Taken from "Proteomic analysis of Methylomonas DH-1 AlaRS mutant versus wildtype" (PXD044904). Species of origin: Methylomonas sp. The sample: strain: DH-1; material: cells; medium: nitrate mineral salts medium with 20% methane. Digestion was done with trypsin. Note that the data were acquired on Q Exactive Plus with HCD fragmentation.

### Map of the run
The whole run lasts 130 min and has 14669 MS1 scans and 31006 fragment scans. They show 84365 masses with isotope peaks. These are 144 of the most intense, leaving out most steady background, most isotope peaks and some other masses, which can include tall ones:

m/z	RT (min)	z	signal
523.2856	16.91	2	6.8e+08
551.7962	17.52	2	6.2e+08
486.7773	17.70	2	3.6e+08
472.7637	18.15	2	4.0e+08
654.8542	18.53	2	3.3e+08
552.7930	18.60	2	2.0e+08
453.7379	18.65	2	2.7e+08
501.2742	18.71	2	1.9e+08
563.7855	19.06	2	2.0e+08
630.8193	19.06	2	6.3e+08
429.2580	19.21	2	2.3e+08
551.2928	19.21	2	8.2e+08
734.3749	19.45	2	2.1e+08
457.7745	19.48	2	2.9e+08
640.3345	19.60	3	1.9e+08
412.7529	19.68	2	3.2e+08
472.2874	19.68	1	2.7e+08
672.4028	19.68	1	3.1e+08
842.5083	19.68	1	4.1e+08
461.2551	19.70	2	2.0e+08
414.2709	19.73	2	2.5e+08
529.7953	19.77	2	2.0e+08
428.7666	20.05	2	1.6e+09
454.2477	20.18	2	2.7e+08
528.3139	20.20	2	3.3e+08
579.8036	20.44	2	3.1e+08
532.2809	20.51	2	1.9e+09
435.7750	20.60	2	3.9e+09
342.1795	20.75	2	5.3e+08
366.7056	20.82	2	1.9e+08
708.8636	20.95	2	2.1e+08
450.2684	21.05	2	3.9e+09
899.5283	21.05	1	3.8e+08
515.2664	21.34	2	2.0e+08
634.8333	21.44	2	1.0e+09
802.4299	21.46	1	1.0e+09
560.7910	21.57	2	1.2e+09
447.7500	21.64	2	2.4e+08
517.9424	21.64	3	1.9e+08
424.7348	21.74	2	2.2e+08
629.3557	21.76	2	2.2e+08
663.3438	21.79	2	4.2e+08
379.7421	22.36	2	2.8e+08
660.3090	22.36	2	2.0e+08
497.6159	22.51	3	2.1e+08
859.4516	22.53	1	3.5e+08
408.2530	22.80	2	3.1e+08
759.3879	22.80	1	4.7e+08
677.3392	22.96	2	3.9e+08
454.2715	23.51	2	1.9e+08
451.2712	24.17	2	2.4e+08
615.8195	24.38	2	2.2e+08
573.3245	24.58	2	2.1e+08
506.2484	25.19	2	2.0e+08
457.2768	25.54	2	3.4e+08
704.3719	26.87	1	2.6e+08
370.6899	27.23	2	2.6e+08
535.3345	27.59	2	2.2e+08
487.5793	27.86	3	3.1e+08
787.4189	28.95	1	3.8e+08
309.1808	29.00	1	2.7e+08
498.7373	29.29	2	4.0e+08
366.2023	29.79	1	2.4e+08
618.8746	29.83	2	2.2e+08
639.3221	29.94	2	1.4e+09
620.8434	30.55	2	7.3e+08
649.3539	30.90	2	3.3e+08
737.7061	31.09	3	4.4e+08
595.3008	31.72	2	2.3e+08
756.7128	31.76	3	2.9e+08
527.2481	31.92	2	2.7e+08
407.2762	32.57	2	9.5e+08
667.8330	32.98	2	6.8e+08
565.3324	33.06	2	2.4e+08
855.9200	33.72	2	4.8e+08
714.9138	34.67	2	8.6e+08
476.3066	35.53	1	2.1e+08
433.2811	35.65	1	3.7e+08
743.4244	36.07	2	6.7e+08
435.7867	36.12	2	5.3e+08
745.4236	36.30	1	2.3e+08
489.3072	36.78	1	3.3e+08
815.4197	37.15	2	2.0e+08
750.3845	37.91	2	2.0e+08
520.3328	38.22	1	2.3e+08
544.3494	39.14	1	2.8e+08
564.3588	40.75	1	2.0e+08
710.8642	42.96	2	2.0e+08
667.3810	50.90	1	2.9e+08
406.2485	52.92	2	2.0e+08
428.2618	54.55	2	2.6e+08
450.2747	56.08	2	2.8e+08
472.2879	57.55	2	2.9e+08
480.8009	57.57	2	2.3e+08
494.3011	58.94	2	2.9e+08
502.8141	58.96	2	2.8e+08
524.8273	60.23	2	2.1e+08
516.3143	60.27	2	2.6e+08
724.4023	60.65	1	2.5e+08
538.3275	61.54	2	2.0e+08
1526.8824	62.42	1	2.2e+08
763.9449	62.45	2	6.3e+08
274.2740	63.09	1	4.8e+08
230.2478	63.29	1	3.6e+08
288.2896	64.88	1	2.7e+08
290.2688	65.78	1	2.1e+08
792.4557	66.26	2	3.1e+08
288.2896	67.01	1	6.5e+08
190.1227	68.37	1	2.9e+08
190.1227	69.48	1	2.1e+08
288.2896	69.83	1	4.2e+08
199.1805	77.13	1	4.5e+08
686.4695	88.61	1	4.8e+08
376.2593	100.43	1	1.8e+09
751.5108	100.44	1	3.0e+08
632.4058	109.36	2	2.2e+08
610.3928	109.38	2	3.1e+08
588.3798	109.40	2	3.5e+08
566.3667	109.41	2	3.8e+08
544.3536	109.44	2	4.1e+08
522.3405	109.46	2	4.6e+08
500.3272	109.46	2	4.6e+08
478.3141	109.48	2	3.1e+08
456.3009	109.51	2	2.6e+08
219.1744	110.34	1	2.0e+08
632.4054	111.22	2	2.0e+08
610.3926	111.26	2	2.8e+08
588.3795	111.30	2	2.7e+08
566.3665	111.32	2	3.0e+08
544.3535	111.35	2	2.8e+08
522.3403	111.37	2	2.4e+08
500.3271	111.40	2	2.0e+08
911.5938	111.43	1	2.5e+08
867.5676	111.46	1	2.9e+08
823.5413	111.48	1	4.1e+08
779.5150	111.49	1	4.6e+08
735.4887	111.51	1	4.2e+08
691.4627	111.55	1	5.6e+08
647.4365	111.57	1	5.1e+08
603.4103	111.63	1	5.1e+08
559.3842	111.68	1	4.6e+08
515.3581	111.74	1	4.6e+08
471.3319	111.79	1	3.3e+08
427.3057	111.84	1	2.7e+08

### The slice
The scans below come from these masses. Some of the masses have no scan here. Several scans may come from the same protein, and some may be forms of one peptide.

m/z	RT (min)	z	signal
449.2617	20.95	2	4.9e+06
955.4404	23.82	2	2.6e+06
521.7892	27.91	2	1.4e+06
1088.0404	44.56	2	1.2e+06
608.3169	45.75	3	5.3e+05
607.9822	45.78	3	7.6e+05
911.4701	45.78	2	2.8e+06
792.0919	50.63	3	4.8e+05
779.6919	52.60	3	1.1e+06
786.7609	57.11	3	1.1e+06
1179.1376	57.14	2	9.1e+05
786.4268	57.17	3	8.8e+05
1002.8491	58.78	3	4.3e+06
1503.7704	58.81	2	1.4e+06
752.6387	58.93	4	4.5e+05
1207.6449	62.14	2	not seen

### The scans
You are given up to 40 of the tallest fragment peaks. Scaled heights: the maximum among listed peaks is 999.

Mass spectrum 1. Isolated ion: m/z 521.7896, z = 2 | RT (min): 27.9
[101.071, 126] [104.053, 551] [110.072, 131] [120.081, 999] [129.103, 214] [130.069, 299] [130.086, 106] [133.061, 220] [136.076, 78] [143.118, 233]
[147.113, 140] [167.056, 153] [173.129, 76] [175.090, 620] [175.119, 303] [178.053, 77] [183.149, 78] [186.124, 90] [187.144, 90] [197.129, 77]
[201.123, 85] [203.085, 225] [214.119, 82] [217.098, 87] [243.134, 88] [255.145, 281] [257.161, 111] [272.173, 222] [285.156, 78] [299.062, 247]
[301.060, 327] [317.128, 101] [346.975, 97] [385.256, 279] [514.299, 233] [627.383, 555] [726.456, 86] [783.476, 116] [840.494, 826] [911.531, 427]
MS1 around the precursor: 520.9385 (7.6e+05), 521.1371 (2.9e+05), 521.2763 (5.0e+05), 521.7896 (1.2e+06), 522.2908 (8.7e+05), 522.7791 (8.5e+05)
Labelled peaks: {"y1": 175.119, "y2": 272.173, "y3": 385.256, "y4": 514.299, "y5": 627.383, "y6": 726.456, "y7": 783.476, "y8": 840.494, "y9": 911.531, "b2": 203.085, "b4": 317.128, "y2-NH3": 255.145, "a2": 175.090, "int GGV": 214.119, "int LE": 243.134, "int AGGV": 285.156, "imm. M": 104.053}
Plausible peptides:
* MAGGVLELPR [0.99]
Source protein: Exosortase (A1507_03605, A0A177N072, Methylomonas koyamae)

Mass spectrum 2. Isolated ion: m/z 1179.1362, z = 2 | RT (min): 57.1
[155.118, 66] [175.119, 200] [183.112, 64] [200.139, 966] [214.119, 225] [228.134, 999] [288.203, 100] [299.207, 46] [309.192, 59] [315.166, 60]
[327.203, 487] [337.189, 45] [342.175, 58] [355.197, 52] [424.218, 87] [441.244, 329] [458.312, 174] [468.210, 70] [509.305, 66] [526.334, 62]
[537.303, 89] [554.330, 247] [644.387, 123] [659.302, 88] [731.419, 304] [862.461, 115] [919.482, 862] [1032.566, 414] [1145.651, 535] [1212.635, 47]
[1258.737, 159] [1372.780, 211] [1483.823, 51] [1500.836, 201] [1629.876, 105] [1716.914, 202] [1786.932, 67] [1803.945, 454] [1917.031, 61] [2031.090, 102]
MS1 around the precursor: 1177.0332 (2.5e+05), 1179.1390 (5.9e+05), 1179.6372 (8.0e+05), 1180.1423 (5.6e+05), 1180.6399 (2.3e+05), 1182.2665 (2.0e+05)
Labelled peaks: {"y1": 175.119, "y2": 288.203, "y4": 458.312, "y5": 644.387, "y6": 731.419, "y7": 862.461, "y8": 919.482, "y9": 1032.566, "y10": 1145.651, "y11": 1258.737, "y12": 1372.780, "y13": 1500.836, "y14": 1629.876, "y15": 1716.914, "y16": 1803.945, "y17": 1917.031, "b2": 228.134, "b3": 327.203, "b4": 441.244, "b5": 554.330, "y13-NH3": 1483.823, "y16-NH3": 1786.932, "b3-H2O": 309.192, "b4-NH3": 424.218, "b5-NH3": 537.303, "a2": 200.139, "a3": 299.207, "a5": 526.334, "int VN": 214.119, "int NIS": 315.166}
Plausible peptides:
* NIVNISSEQNILLGMSWGLLR [0.99]
Source protein: Exosortase (A1507_03605, A0A177N072, Methylomonas koyamae)

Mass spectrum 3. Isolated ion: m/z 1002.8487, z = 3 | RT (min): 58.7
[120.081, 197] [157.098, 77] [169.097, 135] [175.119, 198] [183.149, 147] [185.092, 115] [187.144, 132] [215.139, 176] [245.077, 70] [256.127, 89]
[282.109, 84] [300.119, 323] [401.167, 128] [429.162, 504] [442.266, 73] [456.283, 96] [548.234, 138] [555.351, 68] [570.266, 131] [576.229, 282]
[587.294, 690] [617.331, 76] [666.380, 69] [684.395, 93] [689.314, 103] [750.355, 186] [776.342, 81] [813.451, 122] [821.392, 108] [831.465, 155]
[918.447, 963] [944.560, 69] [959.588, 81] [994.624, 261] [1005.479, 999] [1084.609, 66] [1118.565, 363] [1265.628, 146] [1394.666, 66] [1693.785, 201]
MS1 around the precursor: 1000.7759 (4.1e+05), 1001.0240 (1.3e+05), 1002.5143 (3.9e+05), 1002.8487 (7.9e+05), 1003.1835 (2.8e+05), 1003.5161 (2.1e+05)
Labelled peaks: {"y1": 175.119, "y4": 587.294, "y5": 750.355, "y6": 821.392, "y7": 918.447, "y8": 1005.479, "y9": 1118.565, "y10": 1265.628, "y11": 1394.666, "y14": 1693.785, "b2": 215.139, "b5": 456.283, "b6": 555.351, "b7": 684.395, "b8": 831.465, "y4-NH3": 570.266, "b7-H2O": 666.380, "b8-H2O": 813.451, "b11-H2O": 1084.609, "a2": 187.144, "int PS-CO": 157.098, "int AP": 169.097, "int PS": 185.092, "int DE": 245.077, "int SAP": 256.127, "int PSD-H2O": 282.109, "int PSD": 300.119, "int PSDE": 429.162, "int PSDEF": 576.229, "int PSDEFI": 689.314, "imm. F": 120.081}
Plausible peptides:
* TLIGAVEFISAPIPSDEFISPAYPWER selected as M+1 [0.99]
Source protein: Exosortase (A1507_03605, A0A177N072, Methylomonas koyamae)

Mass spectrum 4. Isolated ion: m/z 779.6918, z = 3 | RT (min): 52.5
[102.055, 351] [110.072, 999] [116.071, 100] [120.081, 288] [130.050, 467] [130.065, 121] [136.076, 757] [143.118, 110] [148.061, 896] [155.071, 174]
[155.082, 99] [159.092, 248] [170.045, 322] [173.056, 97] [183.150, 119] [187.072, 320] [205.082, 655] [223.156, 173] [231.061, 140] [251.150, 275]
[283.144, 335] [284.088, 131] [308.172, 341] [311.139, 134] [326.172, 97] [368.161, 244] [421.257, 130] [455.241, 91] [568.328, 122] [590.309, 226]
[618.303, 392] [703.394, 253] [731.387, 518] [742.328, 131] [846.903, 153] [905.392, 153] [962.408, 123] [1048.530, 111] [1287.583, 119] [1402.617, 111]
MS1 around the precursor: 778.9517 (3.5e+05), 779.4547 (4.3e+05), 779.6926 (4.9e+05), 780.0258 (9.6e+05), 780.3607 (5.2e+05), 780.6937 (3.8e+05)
Labelled peaks: {"y1": 148.061, "y2": 205.082, "b2": 311.139, "b3": 368.161, "b5": 618.303, "b6": 731.387, "b9": 1048.530, "b14^2": 846.903, "y1-H2O": 130.050, "y2-H2O": 187.072, "a2": 283.144, "a5": 590.309, "a6": 703.394, "int PG": 155.082, "int DG": 173.056, "int LH-CO": 223.156, "int DD": 231.061, "int LH": 251.150, "int GLH": 308.172, "int PLD": 326.172, "int GLHL": 421.257, "int FGLH": 455.241, "int PGYWTH": 742.328, "imm. E": 102.055, "imm. H": 110.072, "imm. F": 120.081, "imm. Y": 136.076, "imm. W": 159.092}
Plausible peptides:
* YFGLHLPGYWTHYGPLDDGE [0.90]
Source protein: Exosortase (A1507_03605, A0A177N072, Methylomonas koyamae)

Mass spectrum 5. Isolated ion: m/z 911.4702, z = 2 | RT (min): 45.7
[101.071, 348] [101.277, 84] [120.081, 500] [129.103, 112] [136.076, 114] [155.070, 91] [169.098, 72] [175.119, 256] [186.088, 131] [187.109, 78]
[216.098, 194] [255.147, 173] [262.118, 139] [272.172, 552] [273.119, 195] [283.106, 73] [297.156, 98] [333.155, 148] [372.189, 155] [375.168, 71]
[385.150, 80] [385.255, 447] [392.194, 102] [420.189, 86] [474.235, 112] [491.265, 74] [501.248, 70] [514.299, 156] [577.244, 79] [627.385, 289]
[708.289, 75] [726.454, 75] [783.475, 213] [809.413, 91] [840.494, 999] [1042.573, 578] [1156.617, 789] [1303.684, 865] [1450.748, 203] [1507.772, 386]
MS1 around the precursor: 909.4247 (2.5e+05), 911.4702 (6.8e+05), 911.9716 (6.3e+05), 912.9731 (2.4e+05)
Against scan 1, the neutral mass is about 779.36 Da heavier. Shared peaks include scan 1's y1, y2, y3, y4, y5, y6, y7 and y8.
Labelled peaks: {"y1": 175.119, "y2": 272.172, "y3": 385.255, "y4": 514.299, "y5": 627.385, "y6": 726.454, "y7": 783.475, "y8": 840.494, "y10": 1042.573, "y11": 1156.617, "y12": 1303.684, "y13": 1450.748, "y14": 1507.772, "b2": 187.109, "b4": 372.189, "y2-NH3": 255.147, "y15-H2O^2": 809.413, "b2-H2O": 169.098, "b3-H2O": 297.156, "b5-H2O": 501.248, "int QG": 186.088, "int SQ": 216.098, "int FN": 262.118, "int SQG": 273.119, "int QGF": 333.155, "int SQGF": 420.189, "imm. Q": 101.071, "imm. F": 120.081}
Plausible peptides:
* VSQGFFNMAGGVLELPR [0.99]
Source protein: Exosortase (A1507_03605, A0A177N072, Methylomonas koyamae)

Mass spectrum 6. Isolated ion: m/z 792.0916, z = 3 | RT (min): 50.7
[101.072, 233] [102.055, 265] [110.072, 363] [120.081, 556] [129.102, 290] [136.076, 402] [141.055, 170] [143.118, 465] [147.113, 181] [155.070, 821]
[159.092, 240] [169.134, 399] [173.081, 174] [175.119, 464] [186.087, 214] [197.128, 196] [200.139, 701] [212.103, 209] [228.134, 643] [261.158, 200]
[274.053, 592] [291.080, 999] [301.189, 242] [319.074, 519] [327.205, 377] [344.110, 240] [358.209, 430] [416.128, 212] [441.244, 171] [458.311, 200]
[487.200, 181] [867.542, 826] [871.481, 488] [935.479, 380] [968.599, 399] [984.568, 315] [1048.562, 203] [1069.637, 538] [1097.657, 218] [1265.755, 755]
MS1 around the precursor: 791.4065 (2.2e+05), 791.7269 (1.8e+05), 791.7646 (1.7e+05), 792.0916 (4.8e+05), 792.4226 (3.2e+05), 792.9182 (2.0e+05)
Labelled peaks: {"y1": 175.119, "y4": 458.311, "y8": 935.479, "y9": 1048.562, "b2": 228.134, "b3": 327.205, "b4": 441.244, "y8-CH4SO": 871.481, "y9-CH4SO": 984.568, "a2": 200.139, "imm. Q": 101.072, "imm. E": 102.055, "imm. W": 159.092}
Plausible peptides:
* NIVNISSEQNILLGM[Oxidation]SWGLLR selected as M+1 [0.90]
Source protein: Exosortase (A1507_03605, A0A177N072, Methylomonas koyamae)

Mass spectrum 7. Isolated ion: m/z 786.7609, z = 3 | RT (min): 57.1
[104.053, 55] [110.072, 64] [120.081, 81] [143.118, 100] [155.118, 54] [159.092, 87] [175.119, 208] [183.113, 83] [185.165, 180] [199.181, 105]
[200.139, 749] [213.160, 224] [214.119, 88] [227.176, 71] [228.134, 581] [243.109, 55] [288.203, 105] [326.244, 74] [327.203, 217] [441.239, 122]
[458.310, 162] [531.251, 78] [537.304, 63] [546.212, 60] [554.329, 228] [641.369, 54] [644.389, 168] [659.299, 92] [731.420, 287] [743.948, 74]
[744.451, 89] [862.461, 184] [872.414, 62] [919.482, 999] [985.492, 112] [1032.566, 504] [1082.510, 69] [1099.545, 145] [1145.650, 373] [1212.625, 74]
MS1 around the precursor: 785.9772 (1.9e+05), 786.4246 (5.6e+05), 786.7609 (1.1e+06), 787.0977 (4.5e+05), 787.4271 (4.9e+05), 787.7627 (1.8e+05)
Labelled peaks: {"y1": 175.119, "y2": 288.203, "y4": 458.310, "y5": 644.389, "y6": 731.420, "y7": 862.461, "y8": 919.482, "y9": 1032.566, "y10": 1145.650, "b2": 228.134, "b3": 327.203, "b5": 554.329, "b9": 985.492, "b10": 1099.545, "b11": 1212.625, "b5-NH3": 537.304, "b10-NH3": 1082.510, "a2": 200.139, "int IV-CO": 185.165, "int IL-CO": 199.181, "int IV": 213.160, "int VN": 214.119, "int IL": 227.176, "int QN": 243.109, "imm. M": 104.053, "imm. W": 159.092}
Plausible peptides:
* NIVNISSEQNILLGMSWGLLR selected as M+1 [0.99]
Source protein: Exosortase (A1507_03605, A0A177N072, Methylomonas koyamae)

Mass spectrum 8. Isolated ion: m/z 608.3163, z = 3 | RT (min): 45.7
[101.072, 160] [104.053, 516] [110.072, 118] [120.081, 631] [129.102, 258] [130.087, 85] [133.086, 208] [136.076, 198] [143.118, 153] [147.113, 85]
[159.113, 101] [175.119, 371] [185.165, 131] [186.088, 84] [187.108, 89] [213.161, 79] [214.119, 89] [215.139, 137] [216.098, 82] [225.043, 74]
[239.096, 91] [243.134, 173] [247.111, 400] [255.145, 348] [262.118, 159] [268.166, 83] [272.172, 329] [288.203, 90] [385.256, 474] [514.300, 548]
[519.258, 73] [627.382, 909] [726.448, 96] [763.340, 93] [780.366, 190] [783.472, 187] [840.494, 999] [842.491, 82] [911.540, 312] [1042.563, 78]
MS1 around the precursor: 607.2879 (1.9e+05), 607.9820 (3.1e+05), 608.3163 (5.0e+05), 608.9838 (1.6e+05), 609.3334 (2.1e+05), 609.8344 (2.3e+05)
Labelled peaks: {"y1": 175.119, "y2": 272.172, "y3": 385.256, "y4": 514.300, "y5": 627.382, "y6": 726.448, "y7": 783.472, "y8": 840.494, "y9": 911.540, "y10": 1042.563, "b2": 187.108, "b5": 519.258, "b7": 780.366, "y2-NH3": 255.145, "b7-NH3": 763.340, "a2": 159.113, "int VL-CO": 185.165, "int QG": 186.088, "int VL": 213.161, "int GGV": 214.119, "int LE-CO": 215.139, "int SQ": 216.098, "int LE": 243.134, "int FN": 262.118, "imm. Q": 101.072, "imm. M": 104.053, "imm. F": 120.081}
Plausible peptides:
* VSQGFFNMAGGVLELPR selected as M+1 [0.99]
Source protein: Exosortase (A1507_03605, A0A177N072, Methylomonas koyamae)

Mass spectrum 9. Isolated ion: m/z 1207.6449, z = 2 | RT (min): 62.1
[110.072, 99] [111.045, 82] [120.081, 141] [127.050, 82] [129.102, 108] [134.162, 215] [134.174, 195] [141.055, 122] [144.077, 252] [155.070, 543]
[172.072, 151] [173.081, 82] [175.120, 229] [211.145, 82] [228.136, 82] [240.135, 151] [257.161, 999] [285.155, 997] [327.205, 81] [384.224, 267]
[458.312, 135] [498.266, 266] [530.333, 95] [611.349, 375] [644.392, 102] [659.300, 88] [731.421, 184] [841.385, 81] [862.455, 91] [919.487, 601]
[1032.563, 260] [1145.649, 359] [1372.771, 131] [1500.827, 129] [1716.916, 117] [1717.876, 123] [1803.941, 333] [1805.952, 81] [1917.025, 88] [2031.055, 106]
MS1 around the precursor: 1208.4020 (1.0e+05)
Compared with scan 2, this peptide measures about 57.02 Da heavier. The peaks in common include scan 2's y8, y9, y10, y12, y13, y15, y16 and y17. Shifted by that mass: that scan's b2 to 285.155, b3 to 384.224, b4 to 498.266, b5 to 611.349.
Labelled peaks: {"y1": 175.120, "y4": 458.312, "y5": 644.392, "y6": 731.421, "y7": 862.455, "y8": 919.487, "y9": 1032.563, "y10": 1145.649, "y12": 1372.771, "y13": 1500.827, "y15": 1716.916, "y16": 1803.941, "y17": 1917.025, "y18": 2031.055, "b1": 172.072, "b2": 285.155, "b3": 384.224, "b4": 498.266, "b5": 611.349, "a1": 144.077, "a2": 257.161, "int NI": 228.136, "int IVN": 327.205}
Plausible peptides:
* [Carbamidomethyl]-NIVNISSEQNILLGMSWGLLR [0.90]
Source protein: Exosortase (A1507_03605, A0A177N072, Methylomonas koyamae)

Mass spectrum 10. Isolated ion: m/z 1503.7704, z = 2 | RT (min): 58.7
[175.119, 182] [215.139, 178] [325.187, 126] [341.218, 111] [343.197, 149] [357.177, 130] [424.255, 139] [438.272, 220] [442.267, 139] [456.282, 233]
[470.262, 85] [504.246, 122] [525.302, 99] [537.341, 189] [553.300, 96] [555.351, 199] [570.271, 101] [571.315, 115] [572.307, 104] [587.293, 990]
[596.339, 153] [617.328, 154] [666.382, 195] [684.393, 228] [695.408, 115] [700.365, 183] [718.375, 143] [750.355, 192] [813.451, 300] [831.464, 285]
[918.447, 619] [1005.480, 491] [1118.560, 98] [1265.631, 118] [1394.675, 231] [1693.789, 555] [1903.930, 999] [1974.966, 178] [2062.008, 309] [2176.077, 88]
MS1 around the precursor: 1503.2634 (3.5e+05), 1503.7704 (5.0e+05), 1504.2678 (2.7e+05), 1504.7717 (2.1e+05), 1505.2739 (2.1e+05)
Labelled peaks: {"y1": 175.119, "y4": 587.293, "y5": 750.355, "y7": 918.447, "y8": 1005.480, "y9": 1118.560, "y10": 1265.631, "y11": 1394.675, "y14": 1693.789, "y16": 1903.930, "y17": 1974.966, "y18": 2062.008, "b2": 215.139, "b5": 456.282, "b6": 555.351, "b7": 684.393, "b8": 831.464, "y4-NH3": 570.271, "b5-H2O": 438.272, "b6-H2O": 537.341, "b7-H2O": 666.382, "b8-H2O": 813.451, "int IGAV": 341.218, "int GAVE": 357.177}
Plausible peptides:
* TLIGAVEFISAPIPSDEFISPAYPWER selected as M+1 [0.99]
Source protein: Exosortase (A1507_03605, A0A177N072, Methylomonas koyamae)

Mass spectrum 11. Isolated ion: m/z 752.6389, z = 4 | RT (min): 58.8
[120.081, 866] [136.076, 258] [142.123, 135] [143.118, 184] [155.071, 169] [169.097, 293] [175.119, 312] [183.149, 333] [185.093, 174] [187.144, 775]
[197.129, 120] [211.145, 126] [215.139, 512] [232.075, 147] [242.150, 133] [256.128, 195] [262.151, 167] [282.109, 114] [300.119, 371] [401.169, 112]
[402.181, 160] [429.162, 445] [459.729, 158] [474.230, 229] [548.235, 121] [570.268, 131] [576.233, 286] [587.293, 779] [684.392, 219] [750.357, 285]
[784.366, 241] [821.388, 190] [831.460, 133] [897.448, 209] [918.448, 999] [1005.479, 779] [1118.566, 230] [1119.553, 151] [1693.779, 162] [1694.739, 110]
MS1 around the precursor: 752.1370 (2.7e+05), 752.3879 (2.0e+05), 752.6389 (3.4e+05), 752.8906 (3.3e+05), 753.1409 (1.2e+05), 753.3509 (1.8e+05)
Labelled peaks: {"y1": 175.119, "y4": 587.293, "y5": 750.357, "y6": 821.388, "y7": 918.448, "y7^2": 459.729, "y8": 1005.479, "y9": 1118.566, "y14": 1693.779, "b2": 215.139, "b7": 684.392, "b8": 831.460, "y4-NH3": 570.268, "b2-H2O": 197.129, "a2": 187.144, "int AP": 169.097, "int PI-CO": 183.149, "int PS": 185.093, "int PI": 211.145, "int IGA": 242.150, "int SAP": 256.128, "int PSD-H2O": 282.109, "int PSD": 300.119, "int PSDE": 429.162, "int PSDEF": 576.233, "imm. F": 120.081, "imm. Y": 136.076}
Plausible peptides:
* TLIGAVEFISAPIPSDEFISPAYPWER selected as M+2 [0.90]
Source protein: Exosortase (A1507_03605, A0A177N072, Methylomonas koyamae)

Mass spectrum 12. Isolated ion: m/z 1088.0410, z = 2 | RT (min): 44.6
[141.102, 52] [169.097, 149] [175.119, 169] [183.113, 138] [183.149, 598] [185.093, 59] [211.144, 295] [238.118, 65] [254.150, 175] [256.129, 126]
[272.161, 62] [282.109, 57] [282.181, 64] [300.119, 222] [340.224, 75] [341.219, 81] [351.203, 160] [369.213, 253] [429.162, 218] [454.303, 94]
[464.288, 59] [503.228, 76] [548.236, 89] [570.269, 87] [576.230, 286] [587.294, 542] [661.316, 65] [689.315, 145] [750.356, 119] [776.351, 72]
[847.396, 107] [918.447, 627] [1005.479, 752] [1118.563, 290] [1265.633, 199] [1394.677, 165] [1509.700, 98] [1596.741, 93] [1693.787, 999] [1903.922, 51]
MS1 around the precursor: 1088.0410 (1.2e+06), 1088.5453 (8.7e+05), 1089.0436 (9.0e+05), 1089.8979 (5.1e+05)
Labelled peaks: {"y1": 175.119, "y4": 587.294, "y5": 750.356, "y7": 918.447, "y8": 1005.479, "y9": 1118.563, "y10": 1265.633, "y11": 1394.677, "y12": 1509.700, "y13": 1596.741, "y14": 1693.787, "y14^2": 847.396, "y16": 1903.922, "b3": 272.161, "b4": 369.213, "y4-NH3": 570.269, "b2-H2O": 183.113, "b3-H2O": 254.150, "b4-H2O": 351.203, "b5-H2O": 464.288, "a4": 341.219, "int AP-CO": 141.102, "int AP": 169.097, "int PI-CO": 183.149, "int PS": 185.093, "int PI": 211.144, "int SAP-H2O": 238.118, "int SAP": 256.129, "int PSD-H2O": 282.109, "int API": 282.181, "int PSD": 300.119, "int PSDE": 429.162, "int PSDEF": 576.230, "int PSDEFI": 689.315}
Plausible peptides:
* ISAPIPSDEFISPAYPWER [0.99]
Source protein: Exosortase (A1507_03605, A0A177N072, Methylomonas koyamae)

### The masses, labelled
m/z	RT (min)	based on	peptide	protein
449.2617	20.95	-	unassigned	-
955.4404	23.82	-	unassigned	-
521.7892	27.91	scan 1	MAGGVLELPR	Exosortase (A0A177N072)
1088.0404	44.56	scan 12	ISAPIPSDEFISPAYPWER	Exosortase (A0A177N072)
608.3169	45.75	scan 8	VSQGFFNMAGGVLELPR selected as M+1	Exosortase (A0A177N072)
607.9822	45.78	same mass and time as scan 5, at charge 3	VSQGFFNMAGGVLELPR	Exosortase (A0A177N072)
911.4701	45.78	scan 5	VSQGFFNMAGGVLELPR	Exosortase (A0A177N072)
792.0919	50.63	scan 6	NIVNISSEQNILLGM[Oxidation]SWGLLR selected as M+1	Exosortase (A0A177N072)
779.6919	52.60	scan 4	YFGLHLPGYWTHYGPLDDGE	Exosortase (A0A177N072)
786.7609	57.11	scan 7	NIVNISSEQNILLGMSWGLLR selected as M+1	Exosortase (A0A177N072)
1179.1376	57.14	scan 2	NIVNISSEQNILLGMSWGLLR	Exosortase (A0A177N072)
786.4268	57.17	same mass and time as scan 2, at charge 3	NIVNISSEQNILLGMSWGLLR	Exosortase (A0A177N072)
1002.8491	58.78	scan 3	TLIGAVEFISAPIPSDEFISPAYPWER selected as M+1	Exosortase (A0A177N072)
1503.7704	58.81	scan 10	TLIGAVEFISAPIPSDEFISPAYPWER selected as M+1	Exosortase (A0A177N072)
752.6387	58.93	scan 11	TLIGAVEFISAPIPSDEFISPAYPWER selected as M+2	Exosortase (A0A177N072)
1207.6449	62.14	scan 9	[Carbamidomethyl]-NIVNISSEQNILLGMSWGLLR	Exosortase (A0A177N072)

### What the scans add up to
- Scans 1, 2, 3, 4, 5, 6, 7, 8, 9, 10, 11 and 12: 6 peptides of Exosortase (A1507_03605, A0A177N072, Methylomonas koyamae). These scans cover residues 37-74, 83-109 and 116-135 of its 135 residues.